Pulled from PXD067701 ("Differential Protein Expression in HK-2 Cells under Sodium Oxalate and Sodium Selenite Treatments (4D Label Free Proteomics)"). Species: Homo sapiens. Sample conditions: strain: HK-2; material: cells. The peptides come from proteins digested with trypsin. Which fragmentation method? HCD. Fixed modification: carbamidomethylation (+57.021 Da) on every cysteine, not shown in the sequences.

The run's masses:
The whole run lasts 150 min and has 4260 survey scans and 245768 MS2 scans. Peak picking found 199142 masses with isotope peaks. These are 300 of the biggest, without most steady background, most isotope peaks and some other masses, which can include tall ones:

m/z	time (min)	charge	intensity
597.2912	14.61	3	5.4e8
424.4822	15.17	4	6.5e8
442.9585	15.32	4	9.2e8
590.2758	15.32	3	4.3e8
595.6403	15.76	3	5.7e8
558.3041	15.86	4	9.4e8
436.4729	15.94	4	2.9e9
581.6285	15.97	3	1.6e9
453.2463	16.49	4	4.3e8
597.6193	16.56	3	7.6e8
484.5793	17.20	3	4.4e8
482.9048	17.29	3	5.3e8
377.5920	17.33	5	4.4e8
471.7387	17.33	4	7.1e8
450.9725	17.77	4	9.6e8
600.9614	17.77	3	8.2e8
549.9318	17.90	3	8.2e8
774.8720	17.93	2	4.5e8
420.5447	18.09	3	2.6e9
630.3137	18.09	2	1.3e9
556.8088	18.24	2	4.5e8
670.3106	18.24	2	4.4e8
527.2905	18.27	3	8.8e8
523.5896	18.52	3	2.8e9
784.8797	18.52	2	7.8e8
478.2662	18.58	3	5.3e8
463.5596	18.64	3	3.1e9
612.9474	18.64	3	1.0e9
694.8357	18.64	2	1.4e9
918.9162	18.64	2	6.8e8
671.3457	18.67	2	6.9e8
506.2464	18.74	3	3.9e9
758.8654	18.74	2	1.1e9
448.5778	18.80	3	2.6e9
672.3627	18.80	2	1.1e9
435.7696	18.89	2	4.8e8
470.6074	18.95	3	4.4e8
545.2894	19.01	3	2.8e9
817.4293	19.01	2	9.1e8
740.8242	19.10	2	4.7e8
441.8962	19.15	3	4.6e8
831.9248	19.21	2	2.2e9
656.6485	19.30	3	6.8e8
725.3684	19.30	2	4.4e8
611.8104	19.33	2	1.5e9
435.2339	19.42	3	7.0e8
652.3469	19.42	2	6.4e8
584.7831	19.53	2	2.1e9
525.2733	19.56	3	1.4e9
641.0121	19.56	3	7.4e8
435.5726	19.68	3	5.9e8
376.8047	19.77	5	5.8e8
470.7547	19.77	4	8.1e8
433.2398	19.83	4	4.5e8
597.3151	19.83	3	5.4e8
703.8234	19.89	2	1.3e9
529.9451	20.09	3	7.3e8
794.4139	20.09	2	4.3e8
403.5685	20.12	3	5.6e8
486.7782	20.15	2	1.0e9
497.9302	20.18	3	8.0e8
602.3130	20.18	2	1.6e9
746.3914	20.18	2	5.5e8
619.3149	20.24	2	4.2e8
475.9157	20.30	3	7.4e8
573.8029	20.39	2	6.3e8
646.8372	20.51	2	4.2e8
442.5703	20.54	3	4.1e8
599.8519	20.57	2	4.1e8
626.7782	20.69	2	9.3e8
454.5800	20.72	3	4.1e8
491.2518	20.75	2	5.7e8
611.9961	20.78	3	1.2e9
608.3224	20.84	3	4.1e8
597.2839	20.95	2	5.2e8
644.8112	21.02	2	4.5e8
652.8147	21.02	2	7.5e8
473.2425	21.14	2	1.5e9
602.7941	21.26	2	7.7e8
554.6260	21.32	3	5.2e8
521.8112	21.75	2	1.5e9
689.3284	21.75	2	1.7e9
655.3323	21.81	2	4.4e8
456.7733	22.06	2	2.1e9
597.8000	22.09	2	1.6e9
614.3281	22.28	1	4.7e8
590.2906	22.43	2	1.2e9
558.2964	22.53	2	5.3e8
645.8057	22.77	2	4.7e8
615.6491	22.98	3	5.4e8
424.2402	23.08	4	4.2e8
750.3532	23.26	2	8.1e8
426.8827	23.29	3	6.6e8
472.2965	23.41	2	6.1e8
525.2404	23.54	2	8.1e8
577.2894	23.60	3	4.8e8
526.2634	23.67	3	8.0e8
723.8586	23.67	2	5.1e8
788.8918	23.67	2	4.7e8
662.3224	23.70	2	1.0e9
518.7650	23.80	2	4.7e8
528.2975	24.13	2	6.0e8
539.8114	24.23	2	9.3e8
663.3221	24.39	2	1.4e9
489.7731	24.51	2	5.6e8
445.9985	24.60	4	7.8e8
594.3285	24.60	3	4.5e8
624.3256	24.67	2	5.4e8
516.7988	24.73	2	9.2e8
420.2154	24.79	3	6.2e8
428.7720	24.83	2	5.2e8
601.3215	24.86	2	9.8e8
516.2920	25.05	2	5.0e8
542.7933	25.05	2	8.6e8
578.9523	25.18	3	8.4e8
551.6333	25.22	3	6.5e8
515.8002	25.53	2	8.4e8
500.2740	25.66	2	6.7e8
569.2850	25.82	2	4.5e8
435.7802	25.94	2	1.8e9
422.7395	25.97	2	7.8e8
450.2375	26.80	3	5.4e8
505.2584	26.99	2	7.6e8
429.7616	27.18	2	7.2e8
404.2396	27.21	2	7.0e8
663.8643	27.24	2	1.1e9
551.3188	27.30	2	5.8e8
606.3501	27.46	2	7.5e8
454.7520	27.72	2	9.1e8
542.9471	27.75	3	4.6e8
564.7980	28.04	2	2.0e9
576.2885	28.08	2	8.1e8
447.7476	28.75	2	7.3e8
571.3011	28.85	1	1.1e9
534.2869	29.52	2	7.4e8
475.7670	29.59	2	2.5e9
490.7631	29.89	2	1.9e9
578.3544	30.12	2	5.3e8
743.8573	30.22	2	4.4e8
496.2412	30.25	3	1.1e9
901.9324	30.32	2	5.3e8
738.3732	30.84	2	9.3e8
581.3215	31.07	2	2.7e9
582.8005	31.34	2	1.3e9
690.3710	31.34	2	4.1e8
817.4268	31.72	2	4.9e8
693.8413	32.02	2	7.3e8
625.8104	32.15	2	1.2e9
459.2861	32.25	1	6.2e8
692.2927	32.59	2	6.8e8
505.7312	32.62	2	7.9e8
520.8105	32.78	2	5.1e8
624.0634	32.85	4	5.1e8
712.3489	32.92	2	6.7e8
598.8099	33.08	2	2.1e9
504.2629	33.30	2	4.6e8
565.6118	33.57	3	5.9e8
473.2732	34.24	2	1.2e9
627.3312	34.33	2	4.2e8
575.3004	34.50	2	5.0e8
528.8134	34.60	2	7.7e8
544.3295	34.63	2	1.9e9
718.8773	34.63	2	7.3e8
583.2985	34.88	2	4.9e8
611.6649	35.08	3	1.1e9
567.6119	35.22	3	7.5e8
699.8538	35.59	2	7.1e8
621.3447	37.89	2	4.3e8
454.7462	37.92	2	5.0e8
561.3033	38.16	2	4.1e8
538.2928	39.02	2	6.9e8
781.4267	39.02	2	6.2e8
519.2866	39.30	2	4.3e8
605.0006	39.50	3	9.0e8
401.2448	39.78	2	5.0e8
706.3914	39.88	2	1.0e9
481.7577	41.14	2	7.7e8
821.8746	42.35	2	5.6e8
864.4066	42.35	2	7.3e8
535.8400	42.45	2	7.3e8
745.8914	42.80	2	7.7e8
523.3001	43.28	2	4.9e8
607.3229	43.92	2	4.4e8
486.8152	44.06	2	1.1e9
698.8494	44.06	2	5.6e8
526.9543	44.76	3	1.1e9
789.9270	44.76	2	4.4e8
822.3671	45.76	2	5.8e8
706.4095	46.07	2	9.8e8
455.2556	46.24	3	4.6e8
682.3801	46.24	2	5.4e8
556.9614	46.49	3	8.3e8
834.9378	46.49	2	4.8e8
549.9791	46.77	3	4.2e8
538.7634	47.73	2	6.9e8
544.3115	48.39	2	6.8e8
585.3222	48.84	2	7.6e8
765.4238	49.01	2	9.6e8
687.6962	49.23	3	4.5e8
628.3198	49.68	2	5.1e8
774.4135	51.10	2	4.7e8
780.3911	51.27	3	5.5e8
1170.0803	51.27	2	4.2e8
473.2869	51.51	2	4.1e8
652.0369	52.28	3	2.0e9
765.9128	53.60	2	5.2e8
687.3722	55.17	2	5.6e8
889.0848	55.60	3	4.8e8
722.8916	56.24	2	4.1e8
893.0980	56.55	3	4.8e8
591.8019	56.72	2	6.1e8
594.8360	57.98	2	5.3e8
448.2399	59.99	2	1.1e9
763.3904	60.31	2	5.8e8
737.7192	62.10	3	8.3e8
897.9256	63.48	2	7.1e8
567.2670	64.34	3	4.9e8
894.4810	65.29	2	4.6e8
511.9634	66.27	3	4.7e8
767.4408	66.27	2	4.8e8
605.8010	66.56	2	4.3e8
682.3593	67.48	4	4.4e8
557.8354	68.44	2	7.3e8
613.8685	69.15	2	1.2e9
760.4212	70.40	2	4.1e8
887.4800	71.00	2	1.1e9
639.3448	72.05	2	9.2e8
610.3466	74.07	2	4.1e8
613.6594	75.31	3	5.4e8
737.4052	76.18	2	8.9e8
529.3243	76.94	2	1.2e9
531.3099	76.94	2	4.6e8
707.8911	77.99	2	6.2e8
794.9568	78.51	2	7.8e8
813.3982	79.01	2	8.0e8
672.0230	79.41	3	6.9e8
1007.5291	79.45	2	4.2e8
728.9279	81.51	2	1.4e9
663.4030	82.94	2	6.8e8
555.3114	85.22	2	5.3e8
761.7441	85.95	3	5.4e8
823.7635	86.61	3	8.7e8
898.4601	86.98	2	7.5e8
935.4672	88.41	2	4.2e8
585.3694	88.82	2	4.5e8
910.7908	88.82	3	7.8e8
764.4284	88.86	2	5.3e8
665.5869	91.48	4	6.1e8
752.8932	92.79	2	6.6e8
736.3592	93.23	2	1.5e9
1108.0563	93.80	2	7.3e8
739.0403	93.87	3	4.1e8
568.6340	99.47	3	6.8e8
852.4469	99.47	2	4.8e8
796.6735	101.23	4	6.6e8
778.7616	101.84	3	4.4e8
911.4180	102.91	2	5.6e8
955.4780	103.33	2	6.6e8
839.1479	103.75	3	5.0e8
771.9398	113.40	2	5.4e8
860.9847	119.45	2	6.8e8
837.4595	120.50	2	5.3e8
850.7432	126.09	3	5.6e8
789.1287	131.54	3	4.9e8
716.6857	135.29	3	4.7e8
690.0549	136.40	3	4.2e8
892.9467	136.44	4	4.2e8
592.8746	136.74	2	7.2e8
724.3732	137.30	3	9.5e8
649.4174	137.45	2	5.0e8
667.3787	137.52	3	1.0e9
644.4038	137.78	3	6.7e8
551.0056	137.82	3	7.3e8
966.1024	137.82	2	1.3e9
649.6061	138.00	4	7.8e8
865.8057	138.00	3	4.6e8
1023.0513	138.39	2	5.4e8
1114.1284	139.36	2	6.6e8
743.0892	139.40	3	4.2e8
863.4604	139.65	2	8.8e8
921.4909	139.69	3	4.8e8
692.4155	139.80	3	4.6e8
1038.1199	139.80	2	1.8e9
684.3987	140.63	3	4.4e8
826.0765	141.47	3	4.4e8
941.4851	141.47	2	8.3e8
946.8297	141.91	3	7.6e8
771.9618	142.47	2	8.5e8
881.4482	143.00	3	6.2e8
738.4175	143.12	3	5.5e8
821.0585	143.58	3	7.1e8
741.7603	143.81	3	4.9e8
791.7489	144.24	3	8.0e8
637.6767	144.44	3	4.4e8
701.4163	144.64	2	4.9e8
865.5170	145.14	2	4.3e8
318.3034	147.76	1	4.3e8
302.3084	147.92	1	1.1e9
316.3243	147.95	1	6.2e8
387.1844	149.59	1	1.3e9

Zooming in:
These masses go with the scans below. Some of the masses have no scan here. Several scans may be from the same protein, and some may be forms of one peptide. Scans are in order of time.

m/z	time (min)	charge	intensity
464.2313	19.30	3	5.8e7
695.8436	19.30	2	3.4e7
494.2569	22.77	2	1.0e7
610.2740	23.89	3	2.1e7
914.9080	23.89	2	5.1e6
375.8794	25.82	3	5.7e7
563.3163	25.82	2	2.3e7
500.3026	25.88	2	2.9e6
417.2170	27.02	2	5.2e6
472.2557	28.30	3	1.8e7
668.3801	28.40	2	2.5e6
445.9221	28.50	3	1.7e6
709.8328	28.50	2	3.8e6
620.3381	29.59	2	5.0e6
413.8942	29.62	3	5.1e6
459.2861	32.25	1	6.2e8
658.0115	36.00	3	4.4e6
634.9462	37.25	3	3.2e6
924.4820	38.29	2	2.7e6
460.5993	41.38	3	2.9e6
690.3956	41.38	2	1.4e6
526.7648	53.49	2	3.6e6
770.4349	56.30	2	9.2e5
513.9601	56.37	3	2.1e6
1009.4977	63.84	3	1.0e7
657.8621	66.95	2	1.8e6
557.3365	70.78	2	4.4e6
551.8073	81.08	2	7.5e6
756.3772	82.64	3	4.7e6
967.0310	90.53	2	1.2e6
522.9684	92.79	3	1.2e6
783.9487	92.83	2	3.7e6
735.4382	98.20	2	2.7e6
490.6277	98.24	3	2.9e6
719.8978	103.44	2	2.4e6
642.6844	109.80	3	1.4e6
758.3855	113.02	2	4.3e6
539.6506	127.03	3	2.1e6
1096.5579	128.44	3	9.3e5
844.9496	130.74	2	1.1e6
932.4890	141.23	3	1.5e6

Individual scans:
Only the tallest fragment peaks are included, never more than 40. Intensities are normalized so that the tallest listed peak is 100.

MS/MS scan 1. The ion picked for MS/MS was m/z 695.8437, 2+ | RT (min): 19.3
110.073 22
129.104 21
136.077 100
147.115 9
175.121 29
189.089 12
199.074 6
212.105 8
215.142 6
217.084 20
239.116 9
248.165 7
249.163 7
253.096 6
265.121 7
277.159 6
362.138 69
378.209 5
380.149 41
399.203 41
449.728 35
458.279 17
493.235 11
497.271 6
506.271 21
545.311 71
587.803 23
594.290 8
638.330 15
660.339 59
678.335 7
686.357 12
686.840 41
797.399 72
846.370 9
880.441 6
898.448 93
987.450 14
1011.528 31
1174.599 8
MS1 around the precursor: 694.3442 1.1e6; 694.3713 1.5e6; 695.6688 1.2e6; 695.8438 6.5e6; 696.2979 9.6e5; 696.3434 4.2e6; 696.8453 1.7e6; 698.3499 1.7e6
Peak assignments:
mz,ion
175.121,y1+
458.279,y4+
545.311,y5+
660.339,y6+
797.399,y7+
399.203,y7++
898.448,y8+
449.728,y8++
1011.528,y9+
506.271,y9++
1174.599,y10+
587.803,y10++
638.330,y11++
217.084,b2+
380.149,b3+
493.235,b4+
594.290,b5+
846.370,b7+
880.441,y8-H2O+
199.074,b2-H2O+
362.138,b3-H2O+
189.089,a2+
686.840,precursor-H2O++
215.142,internal LT
239.116,internal TH
249.163,internal YL-CO
253.096,internal HD
265.121,internal TY
277.159,internal YL
378.209,internal TYL
110.073,H immonium
136.077,Y immonium
Assignment: DTYLTHDSPSVR
Est. probability: 99%

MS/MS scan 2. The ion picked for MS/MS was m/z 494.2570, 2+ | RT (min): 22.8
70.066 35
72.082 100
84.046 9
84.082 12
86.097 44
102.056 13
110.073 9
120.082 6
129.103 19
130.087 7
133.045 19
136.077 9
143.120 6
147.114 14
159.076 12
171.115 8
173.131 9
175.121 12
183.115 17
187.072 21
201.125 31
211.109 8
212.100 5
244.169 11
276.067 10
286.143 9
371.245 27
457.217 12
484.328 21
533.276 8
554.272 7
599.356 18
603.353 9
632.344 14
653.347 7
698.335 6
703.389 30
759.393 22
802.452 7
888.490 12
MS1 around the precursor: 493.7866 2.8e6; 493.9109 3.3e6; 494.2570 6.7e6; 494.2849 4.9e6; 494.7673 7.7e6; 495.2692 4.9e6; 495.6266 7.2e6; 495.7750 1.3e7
Peak assignments:
mz,ion
175.121,y1+
371.245,y3+
484.328,y4+
599.356,y5+
759.393,y6+
211.109,b2-H2O+
102.056,a1+
201.125,a2+
276.067,internal CD
70.066,P immonium
72.082,V immonium
84.046,E-H2O immonium
86.097,L/I immonium
133.045,C(cam) immonium
Assignment: EVCDLPVR
Est. probability: 99%

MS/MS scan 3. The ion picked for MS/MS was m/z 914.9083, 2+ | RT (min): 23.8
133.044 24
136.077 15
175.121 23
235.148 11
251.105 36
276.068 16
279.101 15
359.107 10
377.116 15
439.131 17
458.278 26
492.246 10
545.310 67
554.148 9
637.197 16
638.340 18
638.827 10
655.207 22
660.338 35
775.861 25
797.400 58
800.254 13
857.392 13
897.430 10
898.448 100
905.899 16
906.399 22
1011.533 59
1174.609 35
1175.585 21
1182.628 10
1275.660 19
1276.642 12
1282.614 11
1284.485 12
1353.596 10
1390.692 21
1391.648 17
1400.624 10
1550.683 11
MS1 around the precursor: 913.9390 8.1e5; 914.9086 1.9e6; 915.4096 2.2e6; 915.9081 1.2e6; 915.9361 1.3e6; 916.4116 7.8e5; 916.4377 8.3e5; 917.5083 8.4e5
Against scan 1, this peptide measures about 438.13 Da heavier. Recurring here: scan 1's y1+, y4+, y5+, y6+, y7+, y8+, y9+ and y10+. Moved by the same mass, divided by the ion's charge: that scan's b2+ to 655.207 (b5+ here), b7+ to 1284.485 (b10+ here), y11++ to 857.392 (y14++ here).
Peak assignments:
mz,ion
175.121,y1+
458.278,y4+
545.310,y5+
660.338,y6+
797.400,y7+
898.448,y8+
1011.533,y9+
1174.609,y10+
1275.660,y11+
1390.692,y12+
775.861,y13++
857.392,y14++
279.101,b2+
439.131,b3+
655.207,b5+
1284.485,b10+
637.197,b5-H2O+
800.254,b6-H2O+
251.105,a2+
905.899,precursor-H2O++
906.399,precursor-NH3++
276.068,internal CD
359.107,internal CDT-H2O
377.116,internal CDT
133.044,C(cam) immonium
136.077,Y immonium
Assignment: DYCDTYLTHDSPSVR
Est. probability: 99%

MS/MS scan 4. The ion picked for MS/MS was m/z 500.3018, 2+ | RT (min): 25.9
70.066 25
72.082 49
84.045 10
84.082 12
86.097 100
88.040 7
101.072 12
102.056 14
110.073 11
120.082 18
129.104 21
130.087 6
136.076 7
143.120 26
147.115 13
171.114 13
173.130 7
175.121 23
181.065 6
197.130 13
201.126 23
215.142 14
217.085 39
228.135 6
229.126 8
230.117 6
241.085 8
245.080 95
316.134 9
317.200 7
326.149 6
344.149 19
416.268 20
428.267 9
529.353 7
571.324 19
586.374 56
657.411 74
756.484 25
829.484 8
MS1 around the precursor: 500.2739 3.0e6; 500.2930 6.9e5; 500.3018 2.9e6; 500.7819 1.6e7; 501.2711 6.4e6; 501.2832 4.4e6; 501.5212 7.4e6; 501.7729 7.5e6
Peak assignments: none
Assignment: no peptide assigned

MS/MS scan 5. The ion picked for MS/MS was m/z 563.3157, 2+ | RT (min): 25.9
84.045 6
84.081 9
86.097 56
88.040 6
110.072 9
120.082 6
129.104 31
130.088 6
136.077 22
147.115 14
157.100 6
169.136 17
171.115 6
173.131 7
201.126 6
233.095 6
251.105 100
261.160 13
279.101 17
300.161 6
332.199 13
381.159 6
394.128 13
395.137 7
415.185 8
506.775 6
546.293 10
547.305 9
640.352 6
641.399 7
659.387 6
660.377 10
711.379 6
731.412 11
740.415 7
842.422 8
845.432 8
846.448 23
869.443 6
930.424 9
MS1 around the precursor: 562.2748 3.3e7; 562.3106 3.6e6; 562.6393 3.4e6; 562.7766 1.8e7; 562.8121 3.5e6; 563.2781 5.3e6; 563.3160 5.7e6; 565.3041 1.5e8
Peak assignments:
mz,ion
147.115,y1+
640.352,y6+
711.379,y7+
842.422,y8+
506.775,y10++
171.115,b2+
129.104,y1-H2O+
130.088,y1-NH3+
300.161,internal IDA
84.081,K-NH3 immonium
86.097,L/I immonium
88.040,D immonium
110.072,H immonium
Assignment: IGIMAHIDAGK
Est. probability: 95%

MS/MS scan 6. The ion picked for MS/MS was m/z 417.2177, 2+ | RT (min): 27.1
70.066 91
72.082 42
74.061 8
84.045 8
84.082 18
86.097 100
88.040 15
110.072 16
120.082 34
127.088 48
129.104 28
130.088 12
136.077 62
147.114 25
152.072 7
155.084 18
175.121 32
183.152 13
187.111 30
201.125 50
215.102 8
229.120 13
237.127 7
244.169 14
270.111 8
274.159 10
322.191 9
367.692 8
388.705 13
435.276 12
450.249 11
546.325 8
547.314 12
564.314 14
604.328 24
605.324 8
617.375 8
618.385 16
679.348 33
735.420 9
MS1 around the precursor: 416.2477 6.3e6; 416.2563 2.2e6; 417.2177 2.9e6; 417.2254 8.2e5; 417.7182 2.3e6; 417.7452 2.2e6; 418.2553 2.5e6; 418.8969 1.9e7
Peak assignments:
mz,ion
175.121,y1+
322.191,y2+
435.276,y3+
564.314,y4+
679.348,y5+
388.705,y6++
155.084,b2+
270.111,b3+
127.088,a2+
70.066,P immonium
84.045,E-H2O immonium
86.097,L/I immonium
88.040,D immonium
120.082,F immonium
Assignment: GPDELFR
Est. probability: 99%

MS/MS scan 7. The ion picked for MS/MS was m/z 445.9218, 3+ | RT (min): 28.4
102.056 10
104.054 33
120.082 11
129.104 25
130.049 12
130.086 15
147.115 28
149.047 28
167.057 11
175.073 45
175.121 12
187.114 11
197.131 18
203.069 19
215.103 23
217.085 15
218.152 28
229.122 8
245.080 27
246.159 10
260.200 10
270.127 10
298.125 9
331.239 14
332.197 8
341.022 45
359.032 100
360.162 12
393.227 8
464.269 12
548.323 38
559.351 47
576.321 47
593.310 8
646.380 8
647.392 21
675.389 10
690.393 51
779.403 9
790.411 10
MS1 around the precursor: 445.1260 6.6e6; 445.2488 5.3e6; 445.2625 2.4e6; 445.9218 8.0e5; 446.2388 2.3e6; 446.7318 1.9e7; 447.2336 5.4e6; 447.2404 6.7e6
Peak assignments:
mz,ion
147.115,y1+
260.200,y2+
331.239,y3+
690.393,y6+
129.104,y1-H2O+
130.086,y1-NH3+
102.056,E immonium
104.054,M immonium
Assignment: KPPPPELDMAIK
Est. probability: 90%

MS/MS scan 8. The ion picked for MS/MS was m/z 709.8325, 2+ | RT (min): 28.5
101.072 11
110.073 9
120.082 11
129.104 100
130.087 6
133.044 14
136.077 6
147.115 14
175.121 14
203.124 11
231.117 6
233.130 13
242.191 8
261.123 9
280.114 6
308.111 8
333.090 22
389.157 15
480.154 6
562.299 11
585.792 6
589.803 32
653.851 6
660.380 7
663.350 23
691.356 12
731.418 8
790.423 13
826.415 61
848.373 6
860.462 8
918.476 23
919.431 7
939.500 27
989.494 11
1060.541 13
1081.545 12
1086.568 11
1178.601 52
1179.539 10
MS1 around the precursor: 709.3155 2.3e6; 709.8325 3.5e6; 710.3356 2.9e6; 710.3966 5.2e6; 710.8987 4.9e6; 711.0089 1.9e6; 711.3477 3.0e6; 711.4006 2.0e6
Peak assignments:
mz,ion
175.121,y1+
562.299,y5+
663.350,y6+
826.415,y7+
939.500,y8+
1086.568,y9+
333.090,b3+
120.082,F immonium
133.044,C(cam) immonium
136.077,Y immonium
Assignment: GDCFIYTSSVNR
Est. probability: 99%

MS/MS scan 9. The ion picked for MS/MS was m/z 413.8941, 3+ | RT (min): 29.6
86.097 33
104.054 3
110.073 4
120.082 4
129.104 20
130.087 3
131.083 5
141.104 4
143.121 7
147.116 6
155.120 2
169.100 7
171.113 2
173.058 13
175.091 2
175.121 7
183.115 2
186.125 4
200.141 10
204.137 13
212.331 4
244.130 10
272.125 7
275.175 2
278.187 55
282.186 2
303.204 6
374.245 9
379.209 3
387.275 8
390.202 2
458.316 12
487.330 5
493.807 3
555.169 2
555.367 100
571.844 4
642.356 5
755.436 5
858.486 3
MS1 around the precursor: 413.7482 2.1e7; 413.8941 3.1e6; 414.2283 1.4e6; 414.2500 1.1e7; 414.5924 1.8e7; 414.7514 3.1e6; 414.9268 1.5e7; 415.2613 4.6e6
Peak assignments:
mz,ion
147.116,y1+
204.137,y2+
275.175,y3+
390.202,y4+
129.104,y1-H2O+
130.087,y1-NH3+
186.125,y2-H2O+
200.141,a2+
86.097,L/I immonium
104.054,M immonium
110.073,H immonium
Assignment: NIGIMAHIDAGK
Est. probability: 90%

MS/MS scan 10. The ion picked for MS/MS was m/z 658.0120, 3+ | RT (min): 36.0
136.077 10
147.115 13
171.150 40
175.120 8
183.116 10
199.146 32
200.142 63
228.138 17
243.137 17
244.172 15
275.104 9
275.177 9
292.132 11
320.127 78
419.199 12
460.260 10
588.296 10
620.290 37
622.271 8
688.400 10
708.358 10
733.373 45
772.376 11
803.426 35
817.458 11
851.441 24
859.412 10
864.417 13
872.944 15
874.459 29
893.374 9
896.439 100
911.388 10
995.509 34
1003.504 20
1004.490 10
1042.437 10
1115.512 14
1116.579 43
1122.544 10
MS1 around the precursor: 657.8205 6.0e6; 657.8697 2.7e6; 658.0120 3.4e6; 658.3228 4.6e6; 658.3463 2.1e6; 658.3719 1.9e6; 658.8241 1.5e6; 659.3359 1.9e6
Peak assignments:
mz,ion
175.120,y1+
708.358,y6+
1122.544,y10+
872.944,y16++
228.138,b2+
864.417,y16-NH3++
200.142,a2+
Assignment: NIGIMAHIDAGK(carb)TTTTER
Est. probability: 35%
Competing matches: another sequence or form - 65%

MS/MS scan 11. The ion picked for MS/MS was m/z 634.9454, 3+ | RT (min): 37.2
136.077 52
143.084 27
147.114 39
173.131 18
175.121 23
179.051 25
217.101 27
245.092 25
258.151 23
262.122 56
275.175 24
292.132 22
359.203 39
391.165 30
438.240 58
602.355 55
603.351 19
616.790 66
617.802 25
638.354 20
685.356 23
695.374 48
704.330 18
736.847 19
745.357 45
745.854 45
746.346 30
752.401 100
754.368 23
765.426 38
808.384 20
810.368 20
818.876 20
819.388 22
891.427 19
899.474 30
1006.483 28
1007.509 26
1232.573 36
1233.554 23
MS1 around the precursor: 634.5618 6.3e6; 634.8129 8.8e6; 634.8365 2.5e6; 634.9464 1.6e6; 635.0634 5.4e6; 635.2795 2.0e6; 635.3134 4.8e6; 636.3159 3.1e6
Peak assignments: none
Assignment: none found

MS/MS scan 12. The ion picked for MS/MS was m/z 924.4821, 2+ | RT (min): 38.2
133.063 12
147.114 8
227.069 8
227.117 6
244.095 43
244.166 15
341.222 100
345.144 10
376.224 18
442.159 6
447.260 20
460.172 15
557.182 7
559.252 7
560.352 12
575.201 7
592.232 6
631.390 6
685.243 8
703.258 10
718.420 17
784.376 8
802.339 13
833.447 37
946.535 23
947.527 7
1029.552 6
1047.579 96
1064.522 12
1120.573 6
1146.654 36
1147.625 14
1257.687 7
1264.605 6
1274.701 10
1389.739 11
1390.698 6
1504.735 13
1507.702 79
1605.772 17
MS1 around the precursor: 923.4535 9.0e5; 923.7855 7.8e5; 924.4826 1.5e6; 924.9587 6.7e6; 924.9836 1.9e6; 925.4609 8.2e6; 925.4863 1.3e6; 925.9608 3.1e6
Peak assignments:
mz,ion
147.114,y1+
244.166,y2+
341.222,y3+
1064.522,b9+
1507.702,b13+
227.117,b2-NH3+
Assignment: SRPPVPEWDISQDPPK
Est. probability: 50%
Competing matches: another sequence or form - 50%

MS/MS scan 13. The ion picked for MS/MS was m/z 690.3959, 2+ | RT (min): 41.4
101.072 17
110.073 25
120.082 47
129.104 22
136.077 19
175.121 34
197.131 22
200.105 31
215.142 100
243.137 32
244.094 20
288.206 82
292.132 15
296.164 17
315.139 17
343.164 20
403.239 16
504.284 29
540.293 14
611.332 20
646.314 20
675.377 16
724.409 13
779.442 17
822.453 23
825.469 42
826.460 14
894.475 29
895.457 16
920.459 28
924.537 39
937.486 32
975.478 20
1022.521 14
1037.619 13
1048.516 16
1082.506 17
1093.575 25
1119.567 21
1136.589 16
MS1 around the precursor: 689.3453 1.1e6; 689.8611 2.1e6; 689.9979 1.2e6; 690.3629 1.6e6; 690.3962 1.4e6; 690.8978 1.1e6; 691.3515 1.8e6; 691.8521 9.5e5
Peak assignments:
mz,ion
175.121,y1+
403.239,y3+
540.293,y4+
611.332,y5+
724.409,y6+
825.469,y7+
924.537,y8+
1037.619,y9+
343.164,b4+
129.104,a2+
244.094,internal GGE
110.073,H immonium
Assignment: VGGEIVTIAHLDR
Est. probability: 98%

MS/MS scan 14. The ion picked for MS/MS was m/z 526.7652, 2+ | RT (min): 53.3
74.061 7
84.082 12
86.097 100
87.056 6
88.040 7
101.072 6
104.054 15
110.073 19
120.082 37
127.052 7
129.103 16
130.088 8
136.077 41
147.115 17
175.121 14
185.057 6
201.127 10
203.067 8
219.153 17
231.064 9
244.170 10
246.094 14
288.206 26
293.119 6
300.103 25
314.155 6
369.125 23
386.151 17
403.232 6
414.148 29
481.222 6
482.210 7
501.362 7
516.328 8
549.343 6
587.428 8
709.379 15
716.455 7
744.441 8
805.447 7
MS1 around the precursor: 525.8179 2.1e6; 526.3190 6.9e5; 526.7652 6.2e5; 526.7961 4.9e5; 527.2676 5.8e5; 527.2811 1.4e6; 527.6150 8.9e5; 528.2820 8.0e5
Peak assignments:
mz,ion
147.115,y1+
549.343,y5+
709.379,y6+
231.064,b2+
129.103,y1-H2O+
130.088,y1-NH3+
88.040,a1+
203.067,a2+
403.232,internal ALAF
84.082,K-NH3 immonium
86.097,L/I immonium
120.082,F immonium
Assignment: DDLCALAFK
Est. probability: 99%

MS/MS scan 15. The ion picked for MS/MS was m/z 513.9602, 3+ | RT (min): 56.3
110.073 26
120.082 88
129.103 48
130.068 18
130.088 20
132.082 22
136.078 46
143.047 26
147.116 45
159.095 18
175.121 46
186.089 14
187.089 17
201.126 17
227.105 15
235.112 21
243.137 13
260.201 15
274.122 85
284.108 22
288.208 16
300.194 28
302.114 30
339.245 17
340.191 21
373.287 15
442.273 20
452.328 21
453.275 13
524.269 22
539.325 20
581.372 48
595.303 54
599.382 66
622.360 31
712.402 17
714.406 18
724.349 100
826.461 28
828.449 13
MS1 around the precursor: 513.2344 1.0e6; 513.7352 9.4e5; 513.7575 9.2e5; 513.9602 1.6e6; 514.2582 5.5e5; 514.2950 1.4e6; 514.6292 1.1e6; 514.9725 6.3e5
Peak assignments:
mz,ion
147.116,y1+
260.201,y2+
373.287,y3+
599.382,y5+
300.194,y5++
714.406,y6+
828.449,y7+
339.245,b3+
452.328,b4+
581.372,b5+
712.402,b6+
826.461,b7+
129.103,y1-H2O+
130.088,y1-NH3+
340.191,internal PEL
453.275,internal PLLE
Assignment: KPLLEMNDPELLK
Est. probability: 99%

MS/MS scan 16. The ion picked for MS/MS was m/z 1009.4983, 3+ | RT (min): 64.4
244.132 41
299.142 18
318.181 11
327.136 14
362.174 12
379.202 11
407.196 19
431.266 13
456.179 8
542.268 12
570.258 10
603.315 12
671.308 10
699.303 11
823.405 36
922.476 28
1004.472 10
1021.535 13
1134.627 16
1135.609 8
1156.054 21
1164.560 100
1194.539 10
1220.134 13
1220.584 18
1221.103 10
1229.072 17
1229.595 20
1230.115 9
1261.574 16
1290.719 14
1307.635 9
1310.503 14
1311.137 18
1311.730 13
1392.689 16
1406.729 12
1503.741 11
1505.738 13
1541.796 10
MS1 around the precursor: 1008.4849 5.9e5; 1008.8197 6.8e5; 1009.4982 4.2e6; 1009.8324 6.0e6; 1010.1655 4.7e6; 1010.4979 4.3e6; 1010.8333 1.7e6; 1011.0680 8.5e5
Peak assignments:
mz,ion
318.181,y3+
431.266,y4+
603.315,y6+
823.405,y8+
922.476,y9+
1021.535,y10+
1134.627,y11+
1290.719,y13+
1541.796,y15+
244.132,b3+
407.196,b4+
570.258,b5+
699.303,b6+
1156.054,y22-NH3++
1220.584,y23-NH3++
379.202,a4+
542.268,a5+
671.308,a6+
299.142,internal YY-CO
327.136,internal YY
456.179,internal YYE
Assignment: SGVYYEPSCTQNVNHGVLVVGYGDLNGK
Est. probability: 90%

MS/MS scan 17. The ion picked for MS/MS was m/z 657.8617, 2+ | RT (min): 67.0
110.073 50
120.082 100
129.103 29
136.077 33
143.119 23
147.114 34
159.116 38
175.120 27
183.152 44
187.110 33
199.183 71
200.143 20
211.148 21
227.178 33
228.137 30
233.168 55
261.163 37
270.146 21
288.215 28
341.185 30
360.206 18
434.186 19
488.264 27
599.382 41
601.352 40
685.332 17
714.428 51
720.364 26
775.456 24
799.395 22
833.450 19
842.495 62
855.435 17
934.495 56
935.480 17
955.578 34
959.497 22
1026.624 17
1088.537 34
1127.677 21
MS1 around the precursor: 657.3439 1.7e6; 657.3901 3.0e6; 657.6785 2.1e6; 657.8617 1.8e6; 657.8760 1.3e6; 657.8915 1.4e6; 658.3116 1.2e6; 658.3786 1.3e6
Against scan 15, the neutral mass is about 225.15 Da lighter. Recurring here: that scan's y1+ and y5+. Shifted by that mass: that scan's b4+ to 227.178 (b2+ here).
Peak assignments:
mz,ion
147.114,y1+
599.382,y5+
959.497,y8+
1088.537,y9+
227.178,b2+
129.103,y1-H2O+
199.183,a2+
Assignment: LLEMNDPELLK
Est. probability: 80%
Competing matches: another sequence or form - 20%

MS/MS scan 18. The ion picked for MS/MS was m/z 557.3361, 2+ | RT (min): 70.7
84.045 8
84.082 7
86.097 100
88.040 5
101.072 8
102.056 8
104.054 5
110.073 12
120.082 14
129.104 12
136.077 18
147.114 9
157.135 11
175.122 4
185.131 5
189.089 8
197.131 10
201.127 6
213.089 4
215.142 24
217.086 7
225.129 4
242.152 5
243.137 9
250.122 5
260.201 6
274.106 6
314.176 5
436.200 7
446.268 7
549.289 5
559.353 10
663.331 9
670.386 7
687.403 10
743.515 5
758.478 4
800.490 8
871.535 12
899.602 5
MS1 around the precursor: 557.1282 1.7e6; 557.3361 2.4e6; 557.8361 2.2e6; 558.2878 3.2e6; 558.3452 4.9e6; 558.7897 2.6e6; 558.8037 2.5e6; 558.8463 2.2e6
Peak assignments:
mz,ion
147.114,y1+
260.201,y2+
446.268,y4+
559.353,y5+
800.490,y7+
871.535,y8+
243.137,b2+
314.176,b3+
129.104,y1-H2O+
670.386,y6-NH3+
225.129,b2-H2O+
102.056,a1+
215.142,a2+
157.135,internal LA-CO
185.131,internal LA
242.152,internal LQ
84.045,E-H2O immonium
84.082,K-NH3 immonium
86.097,L/I immonium
101.072,Q immonium
Assignment: ELALQLGELK
Est. probability: 99%

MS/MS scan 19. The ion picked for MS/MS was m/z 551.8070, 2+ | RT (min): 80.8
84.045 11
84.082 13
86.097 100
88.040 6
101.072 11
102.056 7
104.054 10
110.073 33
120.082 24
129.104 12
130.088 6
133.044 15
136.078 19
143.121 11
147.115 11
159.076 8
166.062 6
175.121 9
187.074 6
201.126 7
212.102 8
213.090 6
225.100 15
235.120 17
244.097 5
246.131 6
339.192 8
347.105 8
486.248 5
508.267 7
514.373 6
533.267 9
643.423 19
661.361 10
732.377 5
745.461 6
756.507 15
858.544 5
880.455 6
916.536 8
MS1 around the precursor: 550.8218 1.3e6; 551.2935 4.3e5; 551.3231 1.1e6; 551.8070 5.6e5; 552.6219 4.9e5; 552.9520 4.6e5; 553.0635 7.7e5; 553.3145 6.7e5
Peak assignments:
mz,ion
175.121,y1+
514.373,y4+
643.423,y5+
756.507,y6+
916.536,y7+
187.074,b2+
347.105,b3+
88.040,a1+
159.076,a2+
84.045,E-H2O immonium
86.097,L/I immonium
102.056,E immonium
133.044,C(cam) immonium
Assignment: DACLELLIR
Est. probability: 99%

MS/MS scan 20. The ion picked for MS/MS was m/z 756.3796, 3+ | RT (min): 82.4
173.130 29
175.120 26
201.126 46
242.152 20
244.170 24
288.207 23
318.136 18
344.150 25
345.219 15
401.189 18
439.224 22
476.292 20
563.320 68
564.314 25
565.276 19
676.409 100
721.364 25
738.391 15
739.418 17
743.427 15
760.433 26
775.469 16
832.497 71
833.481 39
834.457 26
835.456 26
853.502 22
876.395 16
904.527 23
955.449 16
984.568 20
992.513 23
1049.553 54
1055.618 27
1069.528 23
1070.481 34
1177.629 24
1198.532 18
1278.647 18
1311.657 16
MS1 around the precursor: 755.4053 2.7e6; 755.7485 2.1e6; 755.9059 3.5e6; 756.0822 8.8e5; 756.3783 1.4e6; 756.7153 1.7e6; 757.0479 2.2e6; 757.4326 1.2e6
Peak assignments:
mz,ion
175.120,y1+
288.207,y2+
476.292,y4+
563.320,y5+
676.409,y6+
775.469,y7+
832.497,y8+
992.513,y9+
1049.553,y10+
1177.629,y12+
1278.647,y13+
201.126,b2+
876.395,b7+
173.130,a2+
242.152,internal LQ
Assignment: LSLQNCCLTGAGCGVLSSTLR
Est. probability: 99%

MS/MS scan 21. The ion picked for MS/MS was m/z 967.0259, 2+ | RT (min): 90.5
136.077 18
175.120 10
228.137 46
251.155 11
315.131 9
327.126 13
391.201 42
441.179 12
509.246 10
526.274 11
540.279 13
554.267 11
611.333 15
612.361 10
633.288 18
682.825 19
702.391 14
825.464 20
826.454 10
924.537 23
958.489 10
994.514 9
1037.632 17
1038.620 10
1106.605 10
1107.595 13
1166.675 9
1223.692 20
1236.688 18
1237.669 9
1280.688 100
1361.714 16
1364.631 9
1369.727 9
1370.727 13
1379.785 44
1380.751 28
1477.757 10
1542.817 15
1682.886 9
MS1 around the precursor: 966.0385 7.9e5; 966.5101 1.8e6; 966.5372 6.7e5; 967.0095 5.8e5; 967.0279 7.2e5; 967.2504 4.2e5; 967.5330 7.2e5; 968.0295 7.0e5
Against scan 13, this peptide measures about 553.26 Da heavier. The peaks in common include that scan's y1+, y5+, y7+, y8+ and y9+.
Peak assignments:
mz,ion
175.120,y1+
611.333,y5+
825.464,y7+
924.537,y8+
1037.632,y9+
1166.675,y10+
1223.692,y11+
1280.688,y12+
1379.785,y13+
1542.817,y14+
228.137,b2+
391.201,b3+
554.267,b4+
526.274,a4+
958.489,precursor-NH3++
251.155,internal HL
441.179,internal NYY
136.077,Y immonium
Assignment: LNYYVGGEIVTIAHLDR
Est. probability: 99%

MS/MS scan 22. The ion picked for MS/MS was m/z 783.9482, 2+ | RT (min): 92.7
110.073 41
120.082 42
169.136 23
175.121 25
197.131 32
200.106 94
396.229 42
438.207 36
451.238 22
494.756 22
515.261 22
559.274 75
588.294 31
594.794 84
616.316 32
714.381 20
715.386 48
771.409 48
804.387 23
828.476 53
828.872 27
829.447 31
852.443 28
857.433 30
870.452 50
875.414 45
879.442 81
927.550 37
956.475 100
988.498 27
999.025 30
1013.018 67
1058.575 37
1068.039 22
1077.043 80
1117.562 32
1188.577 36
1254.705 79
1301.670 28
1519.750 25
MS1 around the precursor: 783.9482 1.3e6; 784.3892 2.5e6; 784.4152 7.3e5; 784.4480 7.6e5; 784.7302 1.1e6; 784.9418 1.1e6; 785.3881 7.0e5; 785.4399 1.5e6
Peak assignments:
mz,ion
175.121,y1+
515.261,y4+
616.316,y5+
715.386,y6+
828.476,y7+
927.550,y8+
1058.575,y9+
1254.705,y11+
200.106,b2+
Assignment: AQLPVMVIVTPQDR
Est. probability: 99%

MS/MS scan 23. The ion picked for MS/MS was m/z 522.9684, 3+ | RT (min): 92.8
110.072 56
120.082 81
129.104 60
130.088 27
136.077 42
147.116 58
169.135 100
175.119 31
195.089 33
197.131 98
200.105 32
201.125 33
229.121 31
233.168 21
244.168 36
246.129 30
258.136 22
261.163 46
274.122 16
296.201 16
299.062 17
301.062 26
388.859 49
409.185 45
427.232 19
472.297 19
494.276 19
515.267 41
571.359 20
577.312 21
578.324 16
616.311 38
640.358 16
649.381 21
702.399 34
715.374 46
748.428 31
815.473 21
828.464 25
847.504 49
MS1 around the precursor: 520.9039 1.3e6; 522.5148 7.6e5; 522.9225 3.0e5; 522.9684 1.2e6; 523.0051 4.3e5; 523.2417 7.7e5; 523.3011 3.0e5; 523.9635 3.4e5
Same neutral mass as scan 22, at another charge and at about the same time. Shared peaks include that scan's b2+, y1+, y4+, y5+, y6+ and y7+.
Peak assignments:
mz,ion
175.119,y1+
515.267,y4+
258.136,y4++
616.311,y5+
715.374,y6+
828.464,y7+
748.428,y13++
200.105,b2+
640.358,b6+
Assignment: AQLPVMVIVTPQDR
Est. probability: 99%

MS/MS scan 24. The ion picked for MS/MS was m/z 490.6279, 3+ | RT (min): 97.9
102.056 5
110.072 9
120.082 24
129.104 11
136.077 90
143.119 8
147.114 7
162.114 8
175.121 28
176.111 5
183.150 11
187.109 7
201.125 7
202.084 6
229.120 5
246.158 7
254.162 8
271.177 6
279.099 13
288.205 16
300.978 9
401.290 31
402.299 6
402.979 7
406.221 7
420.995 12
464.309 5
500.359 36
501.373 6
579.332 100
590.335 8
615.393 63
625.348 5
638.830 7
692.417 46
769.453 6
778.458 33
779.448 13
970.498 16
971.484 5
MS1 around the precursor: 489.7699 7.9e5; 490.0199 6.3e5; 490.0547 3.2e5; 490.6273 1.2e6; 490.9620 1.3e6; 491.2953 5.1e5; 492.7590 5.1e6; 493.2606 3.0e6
Peak assignments:
mz,ion
175.121,y1+
288.205,y2+
401.290,y3+
500.359,y4+
615.393,y5+
778.458,y6+
254.162,b2+
176.111,b3++
464.309,b4+
579.332,b5+
692.417,b6+
970.498,b8+
271.177,y2-NH3+
201.125,internal LD-CO
229.120,internal LD
279.099,internal YD
136.077,Y immonium
Assignment: RPPLDIYDVLIR
Est. probability: 99%

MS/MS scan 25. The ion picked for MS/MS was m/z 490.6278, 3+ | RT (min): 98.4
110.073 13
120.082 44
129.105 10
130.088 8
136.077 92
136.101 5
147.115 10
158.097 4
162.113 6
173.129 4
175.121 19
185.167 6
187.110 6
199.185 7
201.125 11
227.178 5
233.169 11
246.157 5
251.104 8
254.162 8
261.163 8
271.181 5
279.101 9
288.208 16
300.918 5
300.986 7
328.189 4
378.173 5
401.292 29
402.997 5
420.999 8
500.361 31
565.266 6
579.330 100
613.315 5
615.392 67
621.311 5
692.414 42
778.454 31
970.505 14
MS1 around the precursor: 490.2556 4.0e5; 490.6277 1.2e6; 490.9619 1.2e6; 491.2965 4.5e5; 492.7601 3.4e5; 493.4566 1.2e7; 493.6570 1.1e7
The same precursor as scan 24 and at about the same time. Recurring here: that scan's b6+, b8+, y1+, y2+, y3+, y4+, y5+ and y6+.
Peak assignments:
mz,ion
175.121,y1+
288.208,y2+
401.292,y3+
500.361,y4+
615.392,y5+
778.454,y6+
254.162,b2+
579.330,b5+
692.414,b6+
970.505,b8+
158.097,y1-NH3+
271.181,y2-NH3+
199.185,internal LI-CO
227.178,internal LI
251.104,internal YD-CO
279.101,internal YD
328.189,internal DVL
378.173,internal YDV
136.077,Y immonium
Assignment: RPPLDIYDVLIR
Est. probability: 99%

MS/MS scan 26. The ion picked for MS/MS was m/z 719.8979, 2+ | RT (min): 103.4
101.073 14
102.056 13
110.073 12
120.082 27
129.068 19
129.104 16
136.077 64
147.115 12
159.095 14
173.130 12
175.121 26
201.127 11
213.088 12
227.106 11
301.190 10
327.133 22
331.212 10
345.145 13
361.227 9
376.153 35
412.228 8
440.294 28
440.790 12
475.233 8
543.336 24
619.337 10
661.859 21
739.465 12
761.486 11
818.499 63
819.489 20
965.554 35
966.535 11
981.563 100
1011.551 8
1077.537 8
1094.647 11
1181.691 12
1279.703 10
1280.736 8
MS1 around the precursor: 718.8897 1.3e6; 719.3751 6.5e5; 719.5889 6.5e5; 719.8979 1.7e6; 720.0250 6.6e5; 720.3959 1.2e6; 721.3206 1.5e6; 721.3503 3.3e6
Peak assignments:
mz,ion
175.121,y1+
331.212,y3+
818.499,y8+
981.563,y9+
1094.647,y10+
1181.691,y11+
129.068,b2+
345.145,b4+
327.133,b4-H2O+
101.073,a2+
173.130,internal SI-CO
201.127,internal SI
102.056,E immonium
120.082,F immonium
136.077,Y immonium
Assignment: GAESIYGGFLLGVR
Est. probability: 99%

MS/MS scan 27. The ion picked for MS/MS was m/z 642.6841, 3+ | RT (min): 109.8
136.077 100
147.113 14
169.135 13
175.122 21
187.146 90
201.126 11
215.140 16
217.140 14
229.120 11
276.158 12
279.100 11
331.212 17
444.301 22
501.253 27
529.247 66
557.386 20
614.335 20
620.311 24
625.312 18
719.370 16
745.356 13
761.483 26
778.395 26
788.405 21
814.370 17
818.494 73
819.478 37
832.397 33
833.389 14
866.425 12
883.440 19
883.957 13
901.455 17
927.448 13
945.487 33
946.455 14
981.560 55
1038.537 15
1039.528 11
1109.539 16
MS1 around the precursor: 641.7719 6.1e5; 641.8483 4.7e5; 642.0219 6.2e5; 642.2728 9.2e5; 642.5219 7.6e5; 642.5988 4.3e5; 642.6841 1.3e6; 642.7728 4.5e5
Relative to scan 26, the neutral mass is about 487.25 Da heavier. The peaks in common include scan 26's y1+, y3+, y8+ and y9+. Shifted by that mass: scan 26's b4+ to 832.397 (b8+ here).
Peak assignments:
mz,ion
175.122,y1+
331.212,y3+
444.301,y4+
557.386,y5+
761.483,y7+
818.494,y8+
981.560,y9+
745.356,b7+
832.397,b8+
945.487,b9+
814.370,b8-H2O+
927.448,b9-H2O+
136.077,Y immonium
Assignment: KPDFGAESIYGGFLLGVR
Est. probability: 90%

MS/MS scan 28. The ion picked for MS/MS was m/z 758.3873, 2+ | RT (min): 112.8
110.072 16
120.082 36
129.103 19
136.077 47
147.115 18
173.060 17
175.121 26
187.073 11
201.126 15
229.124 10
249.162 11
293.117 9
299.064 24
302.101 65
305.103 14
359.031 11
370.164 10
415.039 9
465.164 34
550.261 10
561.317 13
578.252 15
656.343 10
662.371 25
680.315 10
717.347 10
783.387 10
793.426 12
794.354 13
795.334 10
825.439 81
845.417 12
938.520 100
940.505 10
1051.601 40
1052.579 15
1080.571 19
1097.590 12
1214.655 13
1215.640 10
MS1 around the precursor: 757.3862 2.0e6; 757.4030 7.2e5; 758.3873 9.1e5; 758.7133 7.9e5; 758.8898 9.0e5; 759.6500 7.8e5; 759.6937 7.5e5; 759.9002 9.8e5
Peak assignments:
mz,ion
175.121,y1+
561.317,y5+
662.371,y6+
825.439,y7+
938.520,y8+
1051.601,y9+
1214.655,y10+
173.060,b2+
302.101,b3+
465.164,b4+
578.252,b5+
187.073,internal GE
293.117,internal EY
136.077,Y immonium
Assignment: DGEYIIYTAMALR
Est. probability: 99%

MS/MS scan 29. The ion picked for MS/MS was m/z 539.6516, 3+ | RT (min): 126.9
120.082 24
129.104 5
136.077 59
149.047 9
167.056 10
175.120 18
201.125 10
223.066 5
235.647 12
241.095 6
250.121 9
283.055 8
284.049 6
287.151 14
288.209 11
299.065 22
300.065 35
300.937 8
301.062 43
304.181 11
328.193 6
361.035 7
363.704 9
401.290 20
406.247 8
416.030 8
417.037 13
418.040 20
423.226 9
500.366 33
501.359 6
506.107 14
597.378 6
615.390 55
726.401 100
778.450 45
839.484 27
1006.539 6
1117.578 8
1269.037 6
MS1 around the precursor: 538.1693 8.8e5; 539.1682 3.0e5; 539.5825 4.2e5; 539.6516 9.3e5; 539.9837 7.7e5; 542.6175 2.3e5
Compared with scan 24, the neutral mass is about 147.07 Da heavier. Recurring here: that scan's y1+, y2+, y3+, y4+, y5+ and y6+. Moved by the same mass: scan 24's b5+ to 726.401 (b6+ here), b6+ to 839.484 (b7+ here), b8+ to 1117.578 (b9+ here).
Peak assignments:
mz,ion
175.120,y1+
288.209,y2+
401.290,y3+
500.366,y4+
615.390,y5+
778.450,y6+
304.181,b2+
726.401,b6+
363.704,b6++
839.484,b7+
1117.578,b9+
597.378,y5-H2O+
287.151,b2-NH3+
423.226,internal PPLD
120.082,F immonium
136.077,Y immonium
Assignment: FRPPLDIYDVLIR
Est. probability: 99%

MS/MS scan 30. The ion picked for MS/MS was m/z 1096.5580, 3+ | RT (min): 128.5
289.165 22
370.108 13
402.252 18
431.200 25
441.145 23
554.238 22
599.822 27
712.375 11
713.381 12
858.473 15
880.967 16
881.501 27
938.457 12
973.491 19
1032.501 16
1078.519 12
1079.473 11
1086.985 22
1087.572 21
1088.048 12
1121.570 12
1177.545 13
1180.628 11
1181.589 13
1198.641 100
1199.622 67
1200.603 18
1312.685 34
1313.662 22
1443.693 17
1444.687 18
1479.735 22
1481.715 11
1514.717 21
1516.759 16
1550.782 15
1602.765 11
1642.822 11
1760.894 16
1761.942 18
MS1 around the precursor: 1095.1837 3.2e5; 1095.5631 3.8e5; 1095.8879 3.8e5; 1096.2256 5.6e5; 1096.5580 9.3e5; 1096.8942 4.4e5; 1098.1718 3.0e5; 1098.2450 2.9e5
Peak assignments:
mz,ion
289.165,y2+
402.252,y3+
858.473,y7+
973.491,y8+
1198.641,y10+
599.822,y10++
1312.685,y11+
1443.693,y12+
1514.717,y13+
1642.822,y14+
713.381,y6-NH3+
1180.628,y10-H2O+
1181.589,y10-NH3+
1444.687,y12+ isotope
Assignment: TLTSGSATFALELSTYQAMNPQDQNTLLNR via the M+2 peak
Est. probability: 90%

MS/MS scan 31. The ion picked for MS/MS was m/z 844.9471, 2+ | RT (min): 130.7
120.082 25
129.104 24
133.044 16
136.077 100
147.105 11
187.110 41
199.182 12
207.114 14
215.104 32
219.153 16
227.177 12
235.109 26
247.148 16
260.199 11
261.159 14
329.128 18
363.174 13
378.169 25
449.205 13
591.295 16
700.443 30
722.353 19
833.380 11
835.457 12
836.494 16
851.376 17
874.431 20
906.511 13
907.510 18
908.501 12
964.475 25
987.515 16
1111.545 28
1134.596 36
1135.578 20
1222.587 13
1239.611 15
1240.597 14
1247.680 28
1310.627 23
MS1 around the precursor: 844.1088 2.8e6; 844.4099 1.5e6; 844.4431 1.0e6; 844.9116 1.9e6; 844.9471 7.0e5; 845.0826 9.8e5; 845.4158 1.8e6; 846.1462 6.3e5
Peak assignments:
mz,ion
874.431,y8+
987.515,y9+
1134.596,y10+
1247.680,y11+
329.128,b3+
120.082,F immonium
133.044,C(cam) immonium
Assignment: APCILFIDEIDAVGR
Est. probability: 85%
Competing matches: another sequence or form - 15%

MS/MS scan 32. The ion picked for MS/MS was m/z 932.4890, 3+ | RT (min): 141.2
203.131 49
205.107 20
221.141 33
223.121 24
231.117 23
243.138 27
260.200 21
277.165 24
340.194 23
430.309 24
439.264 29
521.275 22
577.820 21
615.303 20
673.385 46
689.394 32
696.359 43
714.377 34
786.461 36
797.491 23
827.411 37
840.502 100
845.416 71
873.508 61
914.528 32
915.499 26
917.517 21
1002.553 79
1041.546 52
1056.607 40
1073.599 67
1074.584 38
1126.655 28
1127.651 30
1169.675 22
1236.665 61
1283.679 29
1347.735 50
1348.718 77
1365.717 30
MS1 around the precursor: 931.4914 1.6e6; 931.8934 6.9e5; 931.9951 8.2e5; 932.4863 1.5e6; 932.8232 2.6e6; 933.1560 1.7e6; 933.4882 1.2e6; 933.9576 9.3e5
Peak assignments:
mz,ion
260.200,y2+
430.309,y4+
673.385,y6+
786.461,y7+
873.508,y8+
1002.553,y9+
1073.599,y10+
1236.665,y11+
1365.717,y12+
340.194,b3+
615.303,b6+
714.377,b7+
845.416,b8+
1041.546,b10+
1283.679,b12+
696.359,b7-H2O+
827.411,b8-H2O+
231.117,internal VM
243.138,internal IE
439.264,internal PVIE
Assignment: PIETSSVMPVIEFEYAESINEGLLK
Est. probability: 99%

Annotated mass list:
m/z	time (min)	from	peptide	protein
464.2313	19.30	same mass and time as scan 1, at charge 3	DTYLTHDSPSVR	SNRPC
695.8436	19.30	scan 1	DTYLTHDSPSVR	SNRPC
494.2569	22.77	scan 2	EVCDLPVR	COPB2
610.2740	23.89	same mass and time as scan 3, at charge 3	DYCDTYLTHDSPSVR	SNRPC
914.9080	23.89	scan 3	DYCDTYLTHDSPSVR	SNRPC
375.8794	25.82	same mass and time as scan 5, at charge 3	IGIMAHIDAGK	GFM2
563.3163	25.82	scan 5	IGIMAHIDAGK	GFM2
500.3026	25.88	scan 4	unassigned	-
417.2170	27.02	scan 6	GPDELFR	C1orf52
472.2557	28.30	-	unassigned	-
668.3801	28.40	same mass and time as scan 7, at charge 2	KPPPPELDMAIK	C1orf52
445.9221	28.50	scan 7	KPPPPELDMAIK	C1orf52
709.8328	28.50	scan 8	GDCFIYTSSVNR	COPB2
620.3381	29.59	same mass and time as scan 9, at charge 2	NIGIMAHIDAGK	GFM2
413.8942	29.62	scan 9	NIGIMAHIDAGK	GFM2
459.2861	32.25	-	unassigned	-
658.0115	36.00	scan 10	NIGIMAHIDAGK(carb)TTTTER (only a guess)	GFM2, if the peptide is right
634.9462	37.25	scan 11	unassigned	-
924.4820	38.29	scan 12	SRPPVPEWDISQDPPK (uncertain)	NOL6, if the peptide is right
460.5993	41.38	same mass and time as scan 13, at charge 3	VGGEIVTIAHLDR	COPB2
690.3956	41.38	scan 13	VGGEIVTIAHLDR	COPB2
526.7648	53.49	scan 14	DDLCALAFK	GFM2
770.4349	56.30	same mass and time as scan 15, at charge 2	KPLLEMNDPELLK	GFM2
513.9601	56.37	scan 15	KPLLEMNDPELLK	GFM2
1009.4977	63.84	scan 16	SGVYYEPSCTQNVNHGVLVVGYGDLNGK	CTSS
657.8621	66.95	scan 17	LLEMNDPELLK (uncertain)	GFM2, if the peptide is right
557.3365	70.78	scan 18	ELALQLGELK	COPB2
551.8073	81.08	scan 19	DACLELLIR	COPB2
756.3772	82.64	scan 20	LSLQNCCLTGAGCGVLSSTLR	RNH1
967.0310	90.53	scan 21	LNYYVGGEIVTIAHLDR	COPB2
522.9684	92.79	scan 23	AQLPVMVIVTPQDR	NOL6
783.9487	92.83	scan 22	AQLPVMVIVTPQDR	NOL6
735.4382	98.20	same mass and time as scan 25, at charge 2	RPPLDIYDVLIR	NOL6
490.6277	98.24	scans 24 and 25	RPPLDIYDVLIR	NOL6
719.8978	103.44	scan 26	GAESIYGGFLLGVR	COPB2
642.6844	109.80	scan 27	KPDFGAESIYGGFLLGVR	COPB2
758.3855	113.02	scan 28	DGEYIIYTAMALR	COPB2
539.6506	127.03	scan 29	FRPPLDIYDVLIR	NOL6
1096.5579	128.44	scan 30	TLTSGSATFALELSTYQAMNPQDQNTLLNR via the M+2 peak	GFM2
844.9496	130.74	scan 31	APCILFIDEIDAVGR	AFG3L2
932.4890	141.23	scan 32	PIETSSVMPVIEFEYAESINEGLLK	GFM2

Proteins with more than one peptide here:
- Scans 1 and 3: 2 peptides of U1 small nuclear ribonucleoprotein C (SNRPC, P09234). These scans cover residues 7-21 of its 159 residues.
- Scans 2, 8, 13, 18, 19, 21, 26, 27 and 28: 9 peptides of Coatomer subunit beta' (COPB2, P35606). These scans cover residues 54-61, 372-384, 425-442, 531-559, 646-655 and 739-747 of its 906 residues.
- Scans 5, 9, 14, 15, 30 and 32: 6 peptides of Ribosome-releasing factor 2, mitochondrial (GFM2, Q969S9). These scans cover residues 72-83, 259-271, 365-373, 597-621 and 745-774 of its 779 residues. Scans 10 and 17 may belong here too.
- Scans 6 and 7: 2 peptides of UPF0690 protein C1orf52 (C1orf52, Q8N6N3). These scans cover residues 58-64 and 116-127 of its 182 residues.
- Scans 22, 23, 24, 25 and 29: 3 peptides of Nucleolar protein 6 (NOL6, Q9H6R4). These scans cover residues 942-955 and 1001-1013 of its 1146 residues. Scan 12 may belong here too.